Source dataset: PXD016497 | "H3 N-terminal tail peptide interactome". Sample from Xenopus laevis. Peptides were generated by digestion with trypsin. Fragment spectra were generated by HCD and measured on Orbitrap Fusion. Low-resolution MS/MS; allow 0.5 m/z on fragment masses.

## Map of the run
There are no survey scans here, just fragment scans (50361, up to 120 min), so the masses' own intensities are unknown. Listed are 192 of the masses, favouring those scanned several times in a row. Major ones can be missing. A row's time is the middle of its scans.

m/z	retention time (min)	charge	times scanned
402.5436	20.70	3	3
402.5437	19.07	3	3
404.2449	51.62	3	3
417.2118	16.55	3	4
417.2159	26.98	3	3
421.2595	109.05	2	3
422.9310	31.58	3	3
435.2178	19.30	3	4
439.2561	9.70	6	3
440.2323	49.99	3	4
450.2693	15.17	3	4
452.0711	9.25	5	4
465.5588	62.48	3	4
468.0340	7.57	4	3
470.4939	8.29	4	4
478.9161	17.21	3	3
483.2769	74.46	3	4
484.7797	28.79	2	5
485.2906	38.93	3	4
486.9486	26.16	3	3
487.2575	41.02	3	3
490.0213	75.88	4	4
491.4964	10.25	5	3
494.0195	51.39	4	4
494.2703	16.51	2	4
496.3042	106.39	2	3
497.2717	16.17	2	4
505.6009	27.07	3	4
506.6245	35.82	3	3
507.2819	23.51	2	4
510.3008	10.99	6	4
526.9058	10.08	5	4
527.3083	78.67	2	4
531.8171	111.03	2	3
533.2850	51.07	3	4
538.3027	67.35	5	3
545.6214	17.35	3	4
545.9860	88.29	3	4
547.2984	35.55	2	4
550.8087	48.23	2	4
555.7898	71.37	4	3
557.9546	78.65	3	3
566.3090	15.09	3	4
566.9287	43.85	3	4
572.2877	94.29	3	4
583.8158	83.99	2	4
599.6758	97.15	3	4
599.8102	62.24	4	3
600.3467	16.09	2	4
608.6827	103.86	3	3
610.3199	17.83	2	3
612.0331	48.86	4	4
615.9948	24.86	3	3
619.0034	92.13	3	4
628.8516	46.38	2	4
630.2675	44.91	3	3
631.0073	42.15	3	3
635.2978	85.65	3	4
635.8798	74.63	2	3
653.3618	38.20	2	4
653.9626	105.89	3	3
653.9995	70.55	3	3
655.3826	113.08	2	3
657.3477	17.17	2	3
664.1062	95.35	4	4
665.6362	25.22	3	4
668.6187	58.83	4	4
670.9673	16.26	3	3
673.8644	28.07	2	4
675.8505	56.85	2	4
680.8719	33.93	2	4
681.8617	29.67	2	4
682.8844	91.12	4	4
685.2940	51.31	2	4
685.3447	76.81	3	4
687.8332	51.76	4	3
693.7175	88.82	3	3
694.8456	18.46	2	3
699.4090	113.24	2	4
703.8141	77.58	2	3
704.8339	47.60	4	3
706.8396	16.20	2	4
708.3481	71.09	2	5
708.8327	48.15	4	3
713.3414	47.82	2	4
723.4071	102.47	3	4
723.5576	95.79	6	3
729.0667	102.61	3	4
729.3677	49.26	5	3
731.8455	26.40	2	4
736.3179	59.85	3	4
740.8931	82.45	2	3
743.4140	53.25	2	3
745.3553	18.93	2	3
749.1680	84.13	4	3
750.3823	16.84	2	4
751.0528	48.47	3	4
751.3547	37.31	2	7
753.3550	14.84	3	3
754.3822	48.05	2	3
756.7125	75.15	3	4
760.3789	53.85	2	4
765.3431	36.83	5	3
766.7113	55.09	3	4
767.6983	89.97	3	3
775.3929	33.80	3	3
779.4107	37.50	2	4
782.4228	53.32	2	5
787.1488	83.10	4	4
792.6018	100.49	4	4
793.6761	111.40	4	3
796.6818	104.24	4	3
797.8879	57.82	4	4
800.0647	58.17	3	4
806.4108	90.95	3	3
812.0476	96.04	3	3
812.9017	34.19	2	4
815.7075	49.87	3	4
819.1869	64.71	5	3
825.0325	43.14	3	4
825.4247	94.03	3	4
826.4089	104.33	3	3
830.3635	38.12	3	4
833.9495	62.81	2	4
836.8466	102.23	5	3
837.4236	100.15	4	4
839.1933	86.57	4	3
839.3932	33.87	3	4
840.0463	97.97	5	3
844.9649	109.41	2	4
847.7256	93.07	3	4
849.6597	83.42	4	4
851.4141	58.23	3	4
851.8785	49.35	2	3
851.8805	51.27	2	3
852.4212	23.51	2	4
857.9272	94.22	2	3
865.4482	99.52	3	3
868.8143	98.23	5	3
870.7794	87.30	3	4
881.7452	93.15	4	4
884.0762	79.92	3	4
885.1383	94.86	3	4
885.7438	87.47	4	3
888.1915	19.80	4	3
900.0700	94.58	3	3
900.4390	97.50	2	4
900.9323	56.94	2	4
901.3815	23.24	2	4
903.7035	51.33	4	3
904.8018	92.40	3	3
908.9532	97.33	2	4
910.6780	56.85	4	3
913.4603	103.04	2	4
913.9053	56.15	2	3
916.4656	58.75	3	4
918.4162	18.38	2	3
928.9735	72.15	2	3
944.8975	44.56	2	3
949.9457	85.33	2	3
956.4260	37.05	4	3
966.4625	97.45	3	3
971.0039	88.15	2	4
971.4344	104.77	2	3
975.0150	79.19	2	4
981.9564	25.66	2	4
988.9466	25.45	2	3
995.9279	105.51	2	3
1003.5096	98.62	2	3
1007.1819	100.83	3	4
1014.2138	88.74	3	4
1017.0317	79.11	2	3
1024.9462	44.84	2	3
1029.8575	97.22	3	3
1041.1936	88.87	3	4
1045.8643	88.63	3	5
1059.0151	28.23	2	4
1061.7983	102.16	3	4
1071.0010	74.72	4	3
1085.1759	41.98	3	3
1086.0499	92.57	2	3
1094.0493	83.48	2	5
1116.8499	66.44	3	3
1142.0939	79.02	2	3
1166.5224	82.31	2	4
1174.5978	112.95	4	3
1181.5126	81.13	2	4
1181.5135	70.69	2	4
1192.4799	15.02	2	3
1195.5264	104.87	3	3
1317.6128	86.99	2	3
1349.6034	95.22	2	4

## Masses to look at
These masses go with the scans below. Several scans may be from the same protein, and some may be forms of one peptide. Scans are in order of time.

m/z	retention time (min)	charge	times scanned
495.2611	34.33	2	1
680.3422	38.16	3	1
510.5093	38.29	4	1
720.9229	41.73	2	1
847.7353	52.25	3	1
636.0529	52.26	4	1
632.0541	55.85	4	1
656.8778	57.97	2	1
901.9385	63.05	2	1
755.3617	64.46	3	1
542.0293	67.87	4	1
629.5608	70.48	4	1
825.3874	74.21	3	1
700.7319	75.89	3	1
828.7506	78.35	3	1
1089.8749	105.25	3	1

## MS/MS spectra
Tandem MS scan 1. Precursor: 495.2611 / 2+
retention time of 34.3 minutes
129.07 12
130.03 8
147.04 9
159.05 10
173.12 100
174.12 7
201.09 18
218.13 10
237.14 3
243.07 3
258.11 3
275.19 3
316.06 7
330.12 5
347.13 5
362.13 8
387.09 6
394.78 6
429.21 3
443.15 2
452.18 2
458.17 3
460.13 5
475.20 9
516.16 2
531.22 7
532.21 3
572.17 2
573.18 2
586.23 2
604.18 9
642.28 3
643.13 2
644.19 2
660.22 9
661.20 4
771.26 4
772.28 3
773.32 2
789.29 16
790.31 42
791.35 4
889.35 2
Candidate peptides:
1) SLEEALEAK | 0.99
Protein: a variant or close relative of Myosin-9 (myh9.L, O93522)
Explained peaks: 173.12 -> a2; 201.09 -> b2; 789.29 -> y7; 129.07 -> y1-H2O; 218.13 -> y2; 147.04 -> y1; 660.22 -> y6; 531.22 -> y5; 347.13 -> y3; 460.13 -> y4; 661.20 -> y6 isotope; 771.26 -> y7-H2O; 532.21 -> y5 isotope; 642.28 -> y6-H2O; 443.15 -> y4-NH3

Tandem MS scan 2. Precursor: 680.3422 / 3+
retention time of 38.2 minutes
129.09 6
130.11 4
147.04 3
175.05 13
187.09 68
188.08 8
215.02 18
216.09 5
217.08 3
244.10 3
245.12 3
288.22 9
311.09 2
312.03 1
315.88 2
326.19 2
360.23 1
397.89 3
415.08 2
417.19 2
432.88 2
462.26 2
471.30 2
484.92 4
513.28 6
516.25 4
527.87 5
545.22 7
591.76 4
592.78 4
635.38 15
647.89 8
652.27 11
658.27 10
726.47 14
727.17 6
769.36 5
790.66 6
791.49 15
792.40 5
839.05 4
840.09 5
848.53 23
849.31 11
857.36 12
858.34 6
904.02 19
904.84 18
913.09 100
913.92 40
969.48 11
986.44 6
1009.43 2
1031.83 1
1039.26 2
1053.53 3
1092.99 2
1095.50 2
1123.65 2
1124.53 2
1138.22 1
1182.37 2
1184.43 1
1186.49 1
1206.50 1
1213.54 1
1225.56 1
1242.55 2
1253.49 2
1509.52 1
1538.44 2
Candidate peptides:
1) TLEDEARTHEAQIQEIR | 0.99
Protein: a variant or close relative of Myosin-9 (myh9.L, O93522)
Explained peaks: 913.09 -> y15²⁺; 187.09 -> a2; 848.53 -> y14²⁺; 904.02 -> y15-H2O²⁺; 215.02 -> b2; 726.47 -> y12²⁺; 175.05 -> y1; 857.36 -> y7; 969.48 -> y16²⁺; 658.27 -> y5; 288.22 -> y2; 545.22 -> y4; 858.34 -> y7 isotope; 986.44 -> y8; 769.36 -> y6-NH3; 591.76 -> b10²⁺; 1053.53 -> b9; 1182.37 -> b10; 417.19 -> y3; 1253.49 -> b11

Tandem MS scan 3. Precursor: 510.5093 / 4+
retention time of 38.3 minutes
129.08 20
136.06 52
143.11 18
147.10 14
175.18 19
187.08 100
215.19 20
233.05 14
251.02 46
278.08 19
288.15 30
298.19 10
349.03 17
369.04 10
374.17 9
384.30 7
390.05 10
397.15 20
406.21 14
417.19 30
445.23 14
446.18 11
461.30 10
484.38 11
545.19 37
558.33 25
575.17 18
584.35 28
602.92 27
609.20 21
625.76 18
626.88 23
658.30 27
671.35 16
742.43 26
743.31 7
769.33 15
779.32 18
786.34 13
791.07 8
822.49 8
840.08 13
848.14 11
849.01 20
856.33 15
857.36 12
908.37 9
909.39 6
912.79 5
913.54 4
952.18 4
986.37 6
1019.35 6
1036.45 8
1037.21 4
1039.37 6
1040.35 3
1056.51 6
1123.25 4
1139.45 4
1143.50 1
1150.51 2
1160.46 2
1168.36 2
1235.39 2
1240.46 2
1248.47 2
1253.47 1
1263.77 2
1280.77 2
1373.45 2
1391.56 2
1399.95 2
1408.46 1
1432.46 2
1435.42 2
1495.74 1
The same neutral mass as scan 2, at another charge and at about the same time. The peaks in common include scan 2's b11, y1, y2, y3, y4, y5, y8 and y15²⁺.
Candidate peptides:
1) TLEDEARTHEAQIQEIR | 0.99
Protein: a variant or close relative of Myosin-9 (myh9.L, O93522)
Explained peaks: 187.08 -> a2; 545.19 -> y4; 288.15 -> y2; 417.19 -> y3; 658.30 -> y5; 609.20 -> y15³⁺; 215.19 -> b2; 175.18 -> y1; 769.33 -> y6-NH3; 786.34 -> y6; 461.30 -> b12³⁺ or y11³⁺; 791.07 -> y13²⁺; 986.37 -> y8; 912.79 -> y15²⁺; 1253.47 -> b11

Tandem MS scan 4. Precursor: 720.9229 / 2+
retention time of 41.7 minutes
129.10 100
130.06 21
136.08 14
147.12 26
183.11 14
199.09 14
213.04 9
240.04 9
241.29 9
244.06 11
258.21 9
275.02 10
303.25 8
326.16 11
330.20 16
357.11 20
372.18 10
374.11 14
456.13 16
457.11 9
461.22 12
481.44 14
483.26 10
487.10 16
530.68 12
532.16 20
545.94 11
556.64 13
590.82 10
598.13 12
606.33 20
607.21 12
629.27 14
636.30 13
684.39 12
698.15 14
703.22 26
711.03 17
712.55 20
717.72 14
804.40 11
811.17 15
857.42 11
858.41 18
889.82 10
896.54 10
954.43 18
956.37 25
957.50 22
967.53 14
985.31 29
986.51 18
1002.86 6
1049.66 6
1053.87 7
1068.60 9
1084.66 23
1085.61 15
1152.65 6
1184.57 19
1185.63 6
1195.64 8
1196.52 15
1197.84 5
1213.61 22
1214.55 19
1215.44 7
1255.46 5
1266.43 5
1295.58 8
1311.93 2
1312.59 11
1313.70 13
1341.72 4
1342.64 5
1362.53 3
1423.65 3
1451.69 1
Candidate peptides:
1) KVEVQLQELQVK | 0.99
Protein: a variant or close relative of Myosin-9 (myh9.L, O93522)
Explained peaks: 129.10 -> y1-H2O; 985.31 -> y8; 147.12 -> y1; 1084.66 -> y9; 1213.61 -> y10; 357.11 -> b3; 1214.55 -> y10 isotope; 986.51 -> y8 isotope; 954.43 -> b8; 456.13 -> b4; 487.10 -> y4; 1196.52 -> y10-NH3; 1085.61 -> y9 isotope; 374.11 -> y3; 967.53 -> y8-H2O; 857.42 -> y7; 1312.59 -> y11; 1295.58 -> y11-NH3; 1049.66 -> b9-H2O

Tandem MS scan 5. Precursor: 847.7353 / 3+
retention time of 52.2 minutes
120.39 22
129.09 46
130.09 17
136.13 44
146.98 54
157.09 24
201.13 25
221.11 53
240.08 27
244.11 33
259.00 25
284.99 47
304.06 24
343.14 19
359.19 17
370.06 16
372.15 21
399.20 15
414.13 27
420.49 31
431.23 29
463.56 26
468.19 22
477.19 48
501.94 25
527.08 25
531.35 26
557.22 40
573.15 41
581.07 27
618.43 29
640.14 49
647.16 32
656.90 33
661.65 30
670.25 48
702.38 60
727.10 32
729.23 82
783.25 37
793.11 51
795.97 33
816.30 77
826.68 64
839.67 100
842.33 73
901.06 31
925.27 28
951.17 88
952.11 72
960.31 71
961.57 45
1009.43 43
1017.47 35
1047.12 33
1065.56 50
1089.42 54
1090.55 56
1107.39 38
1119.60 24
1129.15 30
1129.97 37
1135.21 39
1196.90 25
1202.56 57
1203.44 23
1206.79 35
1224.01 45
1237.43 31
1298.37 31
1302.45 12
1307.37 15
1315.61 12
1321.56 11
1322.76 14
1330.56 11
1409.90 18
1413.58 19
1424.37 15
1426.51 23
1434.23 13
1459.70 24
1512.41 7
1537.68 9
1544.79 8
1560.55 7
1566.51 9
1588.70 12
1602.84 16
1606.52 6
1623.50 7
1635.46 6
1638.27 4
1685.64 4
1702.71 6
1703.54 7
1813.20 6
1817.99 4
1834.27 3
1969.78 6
Candidate peptides:
1) M[+15.9949]HQNIAELEEQLEEEEAARQK | 0.99
Protein: a variant or close relative of Myosin-9 (myh9.L, O93522)
Explained peaks: 951.17 -> y16²⁺; 960.31 -> y8; 702.38 -> y6; 1202.56 -> y10; 1089.42 -> y9; 146.98 -> y1; 640.14 -> b5; 670.25 -> b11²⁺; 477.19 -> b8²⁺; 284.99 -> b2; 129.09 -> y1-H2O; 573.15 -> y5; 727.10 -> b12²⁺; 1129.15 -> y19²⁺; 431.23 -> y3; 925.27 -> a8; 414.13 -> y3-NH3; 527.08 -> b4; 1459.70 -> y12; 1203.44 -> y10 isotope; 1588.70 -> y13; 1330.56 -> y11; 1321.56 -> b11-H2O

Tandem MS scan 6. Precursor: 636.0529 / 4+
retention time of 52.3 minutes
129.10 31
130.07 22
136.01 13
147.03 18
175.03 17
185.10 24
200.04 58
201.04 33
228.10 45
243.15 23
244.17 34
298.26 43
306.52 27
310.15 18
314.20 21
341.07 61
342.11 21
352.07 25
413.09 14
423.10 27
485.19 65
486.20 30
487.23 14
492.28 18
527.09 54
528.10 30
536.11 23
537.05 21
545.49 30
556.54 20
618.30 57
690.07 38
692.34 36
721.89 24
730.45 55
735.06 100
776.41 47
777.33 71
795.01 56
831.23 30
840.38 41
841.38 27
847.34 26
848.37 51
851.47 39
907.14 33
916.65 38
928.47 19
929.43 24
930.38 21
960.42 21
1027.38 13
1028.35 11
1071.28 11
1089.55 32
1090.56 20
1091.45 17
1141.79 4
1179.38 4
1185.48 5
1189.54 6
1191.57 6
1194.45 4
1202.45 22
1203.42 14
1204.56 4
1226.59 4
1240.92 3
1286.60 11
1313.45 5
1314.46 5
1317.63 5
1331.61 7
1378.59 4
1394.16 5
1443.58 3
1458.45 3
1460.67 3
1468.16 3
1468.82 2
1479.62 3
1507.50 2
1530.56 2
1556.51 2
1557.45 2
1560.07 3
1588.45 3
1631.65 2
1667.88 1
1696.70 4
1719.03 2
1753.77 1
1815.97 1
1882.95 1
Same neutral mass as scan 5, in a different charge state and at about the same time. The peaks in common include scan 5's b4, y1, y8, y9 and y10.
Candidate peptides:
1) M[+15.9949]HQNIAELEEQLEEEEAARQK | 0.99
Protein: a variant or close relative of Myosin-9 (myh9.L, O93522)
Explained peaks: 795.01 -> y13²⁺; 730.45 -> y12²⁺; 527.09 -> b4; 840.38 -> b7; 851.47 -> y14²⁺; 1089.55 -> y9; 129.10 -> y1-H2O; 831.23 -> y7; 545.49 -> y9²⁺; 841.38 -> b7 isotope; 847.34 -> b14-NH3²⁺ or b14-H2O²⁺; 352.07 -> y6²⁺; 1202.45 -> y10; 960.42 -> y8; 1090.56 -> y9 isotope; 147.03 -> y1; 413.09 -> b3; 1203.42 -> y10 isotope; 1185.48 -> y10-NH3; 1194.45 -> b10-NH3

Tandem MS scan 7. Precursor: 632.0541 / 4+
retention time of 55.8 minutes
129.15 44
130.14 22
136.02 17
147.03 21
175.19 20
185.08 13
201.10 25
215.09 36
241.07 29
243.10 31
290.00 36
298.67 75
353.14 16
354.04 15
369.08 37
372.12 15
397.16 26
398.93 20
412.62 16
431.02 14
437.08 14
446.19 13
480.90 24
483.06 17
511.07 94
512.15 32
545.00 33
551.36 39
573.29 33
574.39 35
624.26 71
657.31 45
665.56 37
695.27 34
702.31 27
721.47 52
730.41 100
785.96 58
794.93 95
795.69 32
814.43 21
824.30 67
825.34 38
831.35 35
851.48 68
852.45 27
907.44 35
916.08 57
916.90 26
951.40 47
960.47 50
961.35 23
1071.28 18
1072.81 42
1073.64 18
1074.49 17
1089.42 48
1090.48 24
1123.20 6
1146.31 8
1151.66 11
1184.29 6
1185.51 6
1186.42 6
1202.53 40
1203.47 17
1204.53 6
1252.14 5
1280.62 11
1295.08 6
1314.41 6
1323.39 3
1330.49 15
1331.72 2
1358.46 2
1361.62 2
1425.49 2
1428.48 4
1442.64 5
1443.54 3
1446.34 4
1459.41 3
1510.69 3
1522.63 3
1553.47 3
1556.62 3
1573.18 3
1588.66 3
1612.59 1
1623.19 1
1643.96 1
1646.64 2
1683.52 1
Relative to scan 6, the neutral mass is about 16.00 Da lighter. Recurring here: that scan's y1, y7, y8, y9, y10, y12²⁺, y13²⁺ and y14²⁺. Moved by the same mass: that scan's b3 to 397.16, b4 to 511.07, b7 to 824.30.
Candidate peptides:
1) MHQNIAELEEQLEEEEAARQK | 0.99
Protein: a variant or close relative of Myosin-9 (myh9.L, O93522)
Explained peaks: 730.41 -> y12²⁺; 794.93 -> y13²⁺; 511.07 -> b4; 624.26 -> b5; 851.48 -> y14²⁺; 824.30 -> b7; 916.08 -> y15²⁺; 960.47 -> y8; 1089.42 -> y9; 951.40 -> y16²⁺; 1202.53 -> y10; 825.34 -> b7 isotope; 369.08 -> a3; 665.56 -> y11²⁺; 831.35 -> y7; 695.27 -> b6; 573.29 -> y5; 512.15 -> b4 isotope; 241.07 -> a2; 702.31 -> y6; 397.16 -> b3; 1090.48 -> y9 isotope; 480.90 -> y8²⁺; 961.35 -> y8 isotope; 147.03 -> y1; 814.43 -> y7-NH3; 1203.47 -> y10 isotope; 483.06 -> a4; 412.62 -> b7²⁺; 1330.49 -> y11; 1185.51 -> y10-NH3; 1442.64 -> y12-NH3; 1323.39 -> b11; 1588.66 -> y13; 1443.54 -> y12-NH3 isotope

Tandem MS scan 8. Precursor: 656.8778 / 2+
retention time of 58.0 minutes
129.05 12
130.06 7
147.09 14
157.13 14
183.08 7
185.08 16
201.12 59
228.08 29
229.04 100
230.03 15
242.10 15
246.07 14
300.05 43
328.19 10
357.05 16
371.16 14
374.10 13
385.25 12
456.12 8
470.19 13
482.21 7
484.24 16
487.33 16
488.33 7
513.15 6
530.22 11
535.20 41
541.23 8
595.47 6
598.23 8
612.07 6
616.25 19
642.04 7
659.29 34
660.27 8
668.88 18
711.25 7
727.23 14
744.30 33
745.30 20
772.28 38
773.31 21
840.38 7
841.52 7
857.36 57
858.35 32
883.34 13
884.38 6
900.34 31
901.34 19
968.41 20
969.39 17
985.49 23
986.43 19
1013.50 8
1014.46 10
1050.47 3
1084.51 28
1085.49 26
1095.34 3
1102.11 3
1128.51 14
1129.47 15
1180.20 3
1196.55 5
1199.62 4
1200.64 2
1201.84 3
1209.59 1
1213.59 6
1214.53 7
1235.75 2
Compared with scan 4, this peptide measures about 128.09 Da lighter. Recurring here: scan 4's y1, y3, y4, y7, y8, y9 and y10. Shifted by that mass: scan 4's b3 to 229.04 (b2 here), b4 to 328.19 (b3 here).
Candidate peptides:
1) VEVQLQELQVK | 0.99
Protein: a variant or close relative of Myosin-9 (myh9.L, O93522)
Explained peaks: 229.04 -> b2; 201.12 -> a2; 857.36 -> y7; 300.05 -> a3; 744.30 -> y6; 858.35 -> y7 isotope; 228.08 -> y2-H2O; 1084.51 -> y9; 985.49 -> y8; 968.41 -> y8-NH3; 745.30 -> y6 isotope; 616.25 -> y5; 484.24 -> y8-H2O²⁺; 357.05 -> y3-NH3; 487.33 -> y4; 246.07 -> y2; 727.23 -> y6-NH3; 147.09 -> y1; 374.10 -> y3; 470.19 -> y4-NH3; 129.05 -> y1-H2O; 328.19 -> b3; 456.12 -> b4; 598.23 -> y5-H2O; 541.23 -> a5; 840.38 -> y7-NH3; 488.33 -> y4 isotope; 1213.59 -> y10; 1196.55 -> y10-NH3; 1050.47 -> b9-NH3

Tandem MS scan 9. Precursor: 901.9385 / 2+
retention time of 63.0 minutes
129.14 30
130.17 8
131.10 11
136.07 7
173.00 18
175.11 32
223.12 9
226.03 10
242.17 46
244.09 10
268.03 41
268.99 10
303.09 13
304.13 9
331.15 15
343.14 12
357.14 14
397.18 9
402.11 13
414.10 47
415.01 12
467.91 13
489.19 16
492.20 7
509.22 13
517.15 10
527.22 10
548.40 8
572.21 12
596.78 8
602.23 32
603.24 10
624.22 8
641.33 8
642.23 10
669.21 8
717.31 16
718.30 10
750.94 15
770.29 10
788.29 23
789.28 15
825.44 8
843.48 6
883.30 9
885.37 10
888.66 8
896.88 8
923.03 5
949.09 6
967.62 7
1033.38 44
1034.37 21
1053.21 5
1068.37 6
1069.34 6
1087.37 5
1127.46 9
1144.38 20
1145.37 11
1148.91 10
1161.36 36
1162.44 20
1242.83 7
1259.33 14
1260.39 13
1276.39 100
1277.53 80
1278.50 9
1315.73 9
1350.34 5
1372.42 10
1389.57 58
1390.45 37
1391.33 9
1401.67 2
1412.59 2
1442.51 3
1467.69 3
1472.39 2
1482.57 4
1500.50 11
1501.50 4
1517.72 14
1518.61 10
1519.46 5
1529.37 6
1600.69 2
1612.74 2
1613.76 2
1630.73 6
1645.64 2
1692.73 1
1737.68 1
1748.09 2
Candidate peptides:
1) ATLQIDQMNADLNAER | 0.99
Protein: a variant or close relative of Myosin-9 (myh9.L, O93522)
Explained peaks: 1276.39 -> y11; 1277.53 -> y11 isotope; 1389.57 -> y12; 414.10 -> b4; 1033.38 -> y9; 268.03 -> b3-H2O; 1390.45 -> y12 isotope; 1161.36 -> y10; 175.11 -> y1; 602.23 -> y5; 788.29 -> y7; 1034.37 -> y9 isotope; 1144.38 -> y10-NH3; 1162.44 -> y10 isotope; 173.00 -> b2; 489.19 -> y4; 717.31 -> y6; 789.28 -> y7 isotope; 1517.72 -> y13; 357.14 -> y3-H2O; 509.22 -> b5-H2O; 415.01 -> b4 isotope; 572.21 -> y10-H2O²⁺; 1145.37 -> y10-NH3 isotope; 1500.50 -> y13-NH3; 885.37 -> y8-NH3; 603.24 -> y5 isotope; 642.23 -> b6; 527.22 -> b5; 1518.61 -> y13 isotope; 517.15 -> y9²⁺; 770.29 -> b7; 397.18 -> b4-NH3; 304.13 -> y2; 883.30 -> b8-H2O; 624.22 -> b6-H2O; 1630.73 -> y14; 1068.37 -> b10-H2O; 1501.50 -> y13-NH3 isotope; 1482.57 -> b14-NH3; 1612.74 -> y14-H2O; 1600.69 -> a15

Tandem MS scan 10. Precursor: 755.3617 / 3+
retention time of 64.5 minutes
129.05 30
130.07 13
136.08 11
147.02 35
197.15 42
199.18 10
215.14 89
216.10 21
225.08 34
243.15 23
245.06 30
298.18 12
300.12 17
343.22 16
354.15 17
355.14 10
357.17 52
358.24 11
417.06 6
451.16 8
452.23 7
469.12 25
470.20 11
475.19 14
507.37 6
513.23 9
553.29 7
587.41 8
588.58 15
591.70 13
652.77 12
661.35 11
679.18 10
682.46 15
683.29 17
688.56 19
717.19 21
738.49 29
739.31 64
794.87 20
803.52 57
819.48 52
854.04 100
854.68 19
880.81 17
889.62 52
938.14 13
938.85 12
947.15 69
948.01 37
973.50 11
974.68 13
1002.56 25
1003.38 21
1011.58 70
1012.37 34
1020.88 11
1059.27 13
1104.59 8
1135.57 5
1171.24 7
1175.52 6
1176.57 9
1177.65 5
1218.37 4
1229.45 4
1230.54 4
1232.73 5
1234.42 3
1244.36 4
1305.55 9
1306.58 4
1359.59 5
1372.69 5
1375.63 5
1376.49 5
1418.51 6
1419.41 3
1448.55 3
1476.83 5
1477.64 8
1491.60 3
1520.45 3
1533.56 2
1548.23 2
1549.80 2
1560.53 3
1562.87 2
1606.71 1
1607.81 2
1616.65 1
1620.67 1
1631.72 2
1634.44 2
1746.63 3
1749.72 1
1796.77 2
Candidate peptides:
1) ELEDATETAEAMNREVNTLK | 0.99
Protein: a variant or close relative of Myosin-9 (myh9.L, O93522)
Explained peaks: 854.04 -> y15²⁺; 215.14 -> a2; 1011.58 -> y18²⁺; 947.15 -> y17²⁺; 739.31 -> y13²⁺; 803.52 -> y14²⁺; 889.62 -> y16²⁺; 147.02 -> y1; 225.08 -> b2-H2O; 129.05 -> y1-H2O; 469.12 -> b4-H2O; 243.15 -> b2; 794.87 -> y14-NH3²⁺ or y14-H2O²⁺; 688.56 -> y12²⁺; 354.15 -> b3-H2O; 343.22 -> y3-H2O; 588.58 -> y10²⁺; 475.19 -> y4; 1059.27 -> y19-H2O²⁺ or b19²⁺; 938.14 -> y17-H2O²⁺; 652.77 -> y11²⁺; 973.50 -> y8; 1104.59 -> y9; 1175.52 -> y10; 1476.83 -> y13; 1375.63 -> y12

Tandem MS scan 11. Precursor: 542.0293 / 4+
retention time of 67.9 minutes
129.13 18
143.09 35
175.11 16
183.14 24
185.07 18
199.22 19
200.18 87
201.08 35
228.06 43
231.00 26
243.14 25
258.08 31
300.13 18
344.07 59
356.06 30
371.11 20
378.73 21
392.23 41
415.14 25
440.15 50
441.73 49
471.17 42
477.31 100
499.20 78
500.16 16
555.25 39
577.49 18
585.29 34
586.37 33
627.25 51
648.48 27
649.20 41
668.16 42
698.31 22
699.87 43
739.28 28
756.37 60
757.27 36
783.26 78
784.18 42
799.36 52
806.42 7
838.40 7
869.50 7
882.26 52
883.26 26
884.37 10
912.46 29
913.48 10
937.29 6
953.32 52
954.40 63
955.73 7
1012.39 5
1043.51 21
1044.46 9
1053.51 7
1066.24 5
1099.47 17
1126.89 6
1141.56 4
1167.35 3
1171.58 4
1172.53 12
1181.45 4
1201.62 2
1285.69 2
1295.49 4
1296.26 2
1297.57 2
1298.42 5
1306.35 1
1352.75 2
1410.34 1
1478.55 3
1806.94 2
Candidate peptides:
1) TRLQQELDDIAVDLDHQR | 0.99
Protein: a variant or close relative of Myosin-9 (myh9.L, O93522)
Explained peaks: 477.31 -> y8²⁺; 499.20 -> b4; 783.26 -> y6; 954.40 -> y16²⁺; 756.37 -> b6; 882.26 -> y7; 953.32 -> y8; 627.25 -> b5; 440.15 -> y3; 441.73 -> y7²⁺; 668.16 -> y5; 784.18 -> y6 isotope; 649.20 -> y11²⁺; 392.23 -> y6²⁺; 555.25 -> y4; 757.27 -> b6 isotope; 258.08 -> b2; 356.06 -> y9³⁺; 739.28 -> b6-NH3; 883.26 -> y7 isotope; 378.73 -> b6²⁺; 371.11 -> b3; 1099.47 -> b9; 500.16 -> b4 isotope; 175.11 -> y1; 869.50 -> b7; 1066.24 -> y9; 1181.45 -> y10

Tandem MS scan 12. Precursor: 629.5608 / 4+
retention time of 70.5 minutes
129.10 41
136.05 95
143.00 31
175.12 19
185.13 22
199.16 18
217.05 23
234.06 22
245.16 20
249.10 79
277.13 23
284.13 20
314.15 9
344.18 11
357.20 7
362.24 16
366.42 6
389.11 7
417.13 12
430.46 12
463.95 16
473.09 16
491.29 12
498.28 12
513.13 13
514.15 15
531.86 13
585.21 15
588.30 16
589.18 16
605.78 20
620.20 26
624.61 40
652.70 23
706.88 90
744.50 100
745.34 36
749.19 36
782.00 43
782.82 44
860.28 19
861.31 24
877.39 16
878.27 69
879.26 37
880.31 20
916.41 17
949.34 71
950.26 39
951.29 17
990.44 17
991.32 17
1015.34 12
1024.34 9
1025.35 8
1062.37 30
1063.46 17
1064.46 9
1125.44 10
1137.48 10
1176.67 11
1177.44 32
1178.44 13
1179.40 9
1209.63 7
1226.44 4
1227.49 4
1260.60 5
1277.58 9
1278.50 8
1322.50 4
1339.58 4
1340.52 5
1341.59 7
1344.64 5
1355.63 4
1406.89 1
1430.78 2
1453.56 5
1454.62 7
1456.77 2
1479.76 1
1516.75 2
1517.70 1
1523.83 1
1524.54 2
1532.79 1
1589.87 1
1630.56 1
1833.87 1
Candidate peptides:
1) LYEDRIAEFTTNLAEEEEKSK | 0.99
Protein: a variant or close relative of Myosin-9 (myh9.L, O93522)
Explained peaks: 136.05 -> imm Y; 249.10 -> a2; 949.34 -> y8; 878.27 -> y7; 129.10 -> y1-H2O; 624.61 -> prec-H2O⁴⁺; 950.26 -> y8 isotope; 879.26 -> y7 isotope; 749.19 -> y6; 1062.37 -> y9; 620.20 -> y5; 861.31 -> b7; 217.05 -> y2-NH3; 277.13 -> b2; 234.06 -> y2; 860.28 -> y7-H2O; 1063.46 -> y9 isotope; 990.44 -> b8; 362.24 -> y3; 589.18 -> y10²⁺; 473.09 -> y4-H2O; 531.86 -> y9²⁺; 491.29 -> y4; 344.18 -> y3-H2O; 1137.48 -> b9; 1277.58 -> y11; 1278.50 -> y11 isotope; 389.11 -> b3-NH3; 1453.56 -> b12; 1260.60 -> y11-NH3; 1322.50 -> b11-NH3; 1339.58 -> b11

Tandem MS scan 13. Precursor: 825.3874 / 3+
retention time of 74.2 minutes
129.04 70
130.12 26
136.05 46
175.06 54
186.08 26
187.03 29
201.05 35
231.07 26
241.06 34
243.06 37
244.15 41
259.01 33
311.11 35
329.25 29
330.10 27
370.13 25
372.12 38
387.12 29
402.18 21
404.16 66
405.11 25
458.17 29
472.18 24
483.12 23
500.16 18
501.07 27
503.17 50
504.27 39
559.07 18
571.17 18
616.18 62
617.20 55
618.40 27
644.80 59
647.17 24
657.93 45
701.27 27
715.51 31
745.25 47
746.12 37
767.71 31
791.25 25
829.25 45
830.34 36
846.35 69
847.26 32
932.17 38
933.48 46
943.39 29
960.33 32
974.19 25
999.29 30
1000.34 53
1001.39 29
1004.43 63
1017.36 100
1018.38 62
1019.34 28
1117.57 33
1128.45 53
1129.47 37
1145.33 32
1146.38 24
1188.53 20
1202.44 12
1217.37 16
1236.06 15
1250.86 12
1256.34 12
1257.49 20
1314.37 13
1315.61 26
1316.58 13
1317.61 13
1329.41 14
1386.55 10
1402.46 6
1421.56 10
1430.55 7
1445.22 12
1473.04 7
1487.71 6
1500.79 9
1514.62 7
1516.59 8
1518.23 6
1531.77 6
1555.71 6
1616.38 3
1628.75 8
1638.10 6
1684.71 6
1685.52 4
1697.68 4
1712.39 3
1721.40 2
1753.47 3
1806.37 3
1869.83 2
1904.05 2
Candidate peptides:
1) ISQLEEELEEEQGNTELVNDR | 0.99
Protein: a variant or close relative of Myosin-9 (myh9.L, O93522)
Explained peaks: 1017.36 -> y9; 846.35 -> y7; 404.16 -> y3; 616.18 -> y5; 1018.38 -> y9 isotope; 175.06 -> y1; 1000.34 -> y9-NH3; 503.17 -> y4; 745.25 -> y6; 829.25 -> b7; 201.05 -> b2; 311.11 -> b3-H2O; 1145.33 -> y10; 960.33 -> y8; 847.26 -> y7 isotope; 999.29 -> y9-H2O; 943.39 -> y8-NH3 or y16-H2O²⁺; 1001.39 -> y9-NH3 isotope; 387.12 -> y3-NH3; 405.11 -> y3 isotope; 1146.38 -> y10 isotope; 1257.49 -> y11-NH3; 571.17 -> b5; 1329.41 -> b11; 1386.55 -> y12-NH3; 1628.75 -> b14; 1514.62 -> b13

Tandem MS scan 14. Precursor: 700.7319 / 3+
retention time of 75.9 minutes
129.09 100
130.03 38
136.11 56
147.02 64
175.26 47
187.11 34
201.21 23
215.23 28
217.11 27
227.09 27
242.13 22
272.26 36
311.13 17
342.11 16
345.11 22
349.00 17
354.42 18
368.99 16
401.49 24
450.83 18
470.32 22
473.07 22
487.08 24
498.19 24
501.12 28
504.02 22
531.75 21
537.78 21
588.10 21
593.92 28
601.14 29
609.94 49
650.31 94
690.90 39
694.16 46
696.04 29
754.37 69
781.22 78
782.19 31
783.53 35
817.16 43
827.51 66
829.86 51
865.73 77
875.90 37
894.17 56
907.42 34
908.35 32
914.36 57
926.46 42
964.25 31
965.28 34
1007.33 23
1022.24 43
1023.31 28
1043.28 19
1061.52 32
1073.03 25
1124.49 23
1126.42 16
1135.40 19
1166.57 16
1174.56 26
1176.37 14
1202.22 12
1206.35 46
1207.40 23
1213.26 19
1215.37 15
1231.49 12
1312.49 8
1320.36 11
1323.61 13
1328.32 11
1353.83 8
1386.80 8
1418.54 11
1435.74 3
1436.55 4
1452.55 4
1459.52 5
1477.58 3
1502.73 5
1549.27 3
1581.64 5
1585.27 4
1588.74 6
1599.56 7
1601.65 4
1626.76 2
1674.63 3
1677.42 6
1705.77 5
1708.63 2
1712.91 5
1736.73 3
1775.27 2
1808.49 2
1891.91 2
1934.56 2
Candidate peptides:
1) KLEEDVLVLEDQTSKLIK | 0.99
Protein: a variant or close relative of Myosin-9 (myh9.L, O93522)
Explained peaks: 129.09 -> y1-H2O; 865.73 -> y15²⁺; 827.51 -> b7; 147.02 -> y1; 694.16 -> y12²⁺; 817.16 -> y7; 926.46 -> b8; 187.11 -> y3²⁺; 1061.52 -> y9; 501.12 -> y4; 1174.56 -> y10; 242.13 -> b2 or y2-H2O; 345.11 -> y6²⁺; 531.75 -> y9²⁺; 588.10 -> y10²⁺ or y5; 1386.80 -> y12; 1599.56 -> b14; 1712.91 -> y15-NH3; 1581.64 -> b14-H2O

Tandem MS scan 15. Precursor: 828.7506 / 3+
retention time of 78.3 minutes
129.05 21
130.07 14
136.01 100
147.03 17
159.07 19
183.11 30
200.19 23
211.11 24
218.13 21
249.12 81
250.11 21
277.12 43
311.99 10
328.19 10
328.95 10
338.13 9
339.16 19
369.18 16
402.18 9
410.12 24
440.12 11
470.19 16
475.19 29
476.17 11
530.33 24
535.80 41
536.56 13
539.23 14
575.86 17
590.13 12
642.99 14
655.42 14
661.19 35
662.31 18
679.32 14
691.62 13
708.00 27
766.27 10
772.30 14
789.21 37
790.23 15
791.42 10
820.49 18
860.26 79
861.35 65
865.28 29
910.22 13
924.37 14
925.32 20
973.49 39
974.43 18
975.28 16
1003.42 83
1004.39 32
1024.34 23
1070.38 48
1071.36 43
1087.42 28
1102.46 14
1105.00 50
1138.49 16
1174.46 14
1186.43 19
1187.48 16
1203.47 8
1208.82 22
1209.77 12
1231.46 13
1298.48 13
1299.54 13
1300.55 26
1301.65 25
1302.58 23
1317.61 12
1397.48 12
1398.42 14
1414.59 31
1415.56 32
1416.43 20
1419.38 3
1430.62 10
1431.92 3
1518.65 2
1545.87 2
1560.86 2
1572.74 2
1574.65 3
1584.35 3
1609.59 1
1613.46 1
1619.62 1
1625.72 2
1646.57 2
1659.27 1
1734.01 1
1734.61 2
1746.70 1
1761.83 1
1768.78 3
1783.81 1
Candidate peptides:
1) YLYVDRNYVNNPLAQADWAAK | 0.99
Protein: a variant or close relative of Myosin-9 (myh9.L, O93522)
Explained peaks: 136.01 -> imm Y; 249.12 -> a2; 860.26 -> y8; 1105.00 -> y19²⁺; 1070.38 -> y10; 277.12 -> b2; 535.80 -> y10²⁺; 973.49 -> y9 or y17²⁺; 789.21 -> y7; 661.19 -> y6; 1415.56 -> b11 isotope; 1414.59 -> b11; 475.19 -> y4; 1087.42 -> b8; 708.00 -> b11²⁺; 1300.55 -> b10; 1301.65 -> b10 isotope; 129.05 -> y1-H2O; 218.13 -> y2; 159.07 -> imm W; 1186.43 -> b9; 662.31 -> y6 isotope; 147.03 -> y1; 1187.48 -> b9 isotope; 790.23 -> y7 isotope; 924.37 -> b7; 539.23 -> b4; 1299.54 -> y12 isotope; 1298.48 -> y12; 1397.48 -> y13 or b11-NH3; 590.13 -> y5; 440.12 -> b3; 476.17 -> y4 isotope

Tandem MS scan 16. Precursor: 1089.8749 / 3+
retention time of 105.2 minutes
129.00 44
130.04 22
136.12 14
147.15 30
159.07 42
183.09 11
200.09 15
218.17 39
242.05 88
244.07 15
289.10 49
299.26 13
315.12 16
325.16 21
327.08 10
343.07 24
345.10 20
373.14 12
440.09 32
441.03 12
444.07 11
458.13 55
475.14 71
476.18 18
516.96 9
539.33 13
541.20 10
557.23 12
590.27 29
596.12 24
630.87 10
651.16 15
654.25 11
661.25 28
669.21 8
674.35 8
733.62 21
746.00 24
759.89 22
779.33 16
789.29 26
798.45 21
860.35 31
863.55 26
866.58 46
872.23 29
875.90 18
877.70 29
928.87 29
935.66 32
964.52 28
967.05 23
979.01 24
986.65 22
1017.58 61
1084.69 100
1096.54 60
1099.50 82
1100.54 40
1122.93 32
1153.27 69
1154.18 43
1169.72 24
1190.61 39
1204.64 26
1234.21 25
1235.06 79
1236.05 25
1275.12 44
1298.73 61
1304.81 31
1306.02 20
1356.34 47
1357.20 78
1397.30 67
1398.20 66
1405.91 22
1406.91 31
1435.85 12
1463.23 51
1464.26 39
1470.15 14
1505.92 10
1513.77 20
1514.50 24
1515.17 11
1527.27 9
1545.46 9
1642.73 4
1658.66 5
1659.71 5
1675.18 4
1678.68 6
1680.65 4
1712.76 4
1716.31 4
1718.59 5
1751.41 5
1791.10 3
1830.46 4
Candidate peptides:
1) [+42.0106]-AQTDVDKYLYVDRNFVNNPLAQADWAAK | 0.99
Protein: Myosin-9 (myh9.L, O93522)
Explained peaks: 242.05 -> b2; 1099.50 -> b18²⁺; 1235.06 -> y21²⁺; 475.14 -> y4; 1153.27 -> y20²⁺; 1397.30 -> b24²⁺; 1298.73 -> y12 or y22²⁺; 1017.58 -> b26³⁺; 1096.54 -> y19²⁺; 458.13 -> b4; 1463.23 -> y25²⁺; 289.10 -> y3; 1356.34 -> y23²⁺; 129.00 -> y1-H2O; 159.07 -> imm W; 218.17 -> y2; 440.09 -> b4-H2O; 935.66 -> b15²⁺; 860.35 -> y8; 147.15 -> y1; 590.27 -> y5; 661.25 -> y6; 789.29 -> y7; 1204.64 -> b20²⁺; 343.07 -> b3; 1405.91 -> y24²⁺; 733.62 -> b18³⁺; 325.16 -> b3-H2O; 1513.77 -> y26²⁺; 476.18 -> y4 isotope; 315.12 -> a3; 200.09 -> y2-H2O; 136.12 -> imm Y; 441.03 -> b4-H2O isotope; 557.23 -> b5; 654.25 -> b6-H2O; 1659.71 -> y15 isotope; 1658.66 -> y15

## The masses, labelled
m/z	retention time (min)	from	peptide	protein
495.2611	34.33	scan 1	SLEEALEAK	a variant or close relative of myh9.L
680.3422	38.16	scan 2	TLEDEARTHEAQIQEIR	a variant or close relative of myh9.L
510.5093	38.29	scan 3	TLEDEARTHEAQIQEIR	a variant or close relative of myh9.L
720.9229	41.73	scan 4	KVEVQLQELQVK	a variant or close relative of myh9.L
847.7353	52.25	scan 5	M[+15.9949]HQNIAELEEQLEEEEAARQK	a variant or close relative of myh9.L
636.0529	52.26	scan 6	M[+15.9949]HQNIAELEEQLEEEEAARQK	a variant or close relative of myh9.L
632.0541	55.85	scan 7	MHQNIAELEEQLEEEEAARQK	a variant or close relative of myh9.L
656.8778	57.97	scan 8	VEVQLQELQVK	a variant or close relative of myh9.L
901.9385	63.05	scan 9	ATLQIDQMNADLNAER	a variant or close relative of myh9.L
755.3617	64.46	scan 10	ELEDATETAEAMNREVNTLK	a variant or close relative of myh9.L
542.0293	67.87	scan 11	TRLQQELDDIAVDLDHQR	a variant or close relative of myh9.L
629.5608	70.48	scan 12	LYEDRIAEFTTNLAEEEEKSK	a variant or close relative of myh9.L
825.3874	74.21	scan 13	ISQLEEELEEEQGNTELVNDR	a variant or close relative of myh9.L
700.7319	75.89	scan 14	KLEEDVLVLEDQTSKLIK	a variant or close relative of myh9.L
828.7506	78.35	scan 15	YLYVDRNYVNNPLAQADWAAK	a variant or close relative of myh9.L
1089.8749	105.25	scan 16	[+42.0106]-AQTDVDKYLYVDRNFVNNPLAQADWAAK	myh9.L

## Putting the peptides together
- Scans 1, 2, 3, 4, 5, 6, 7, 8, 9, 10, 11, 12, 13, 14, 15 and 16: 13 peptides of Myosin-9 (myh9.L, O93522) or of its close relatives.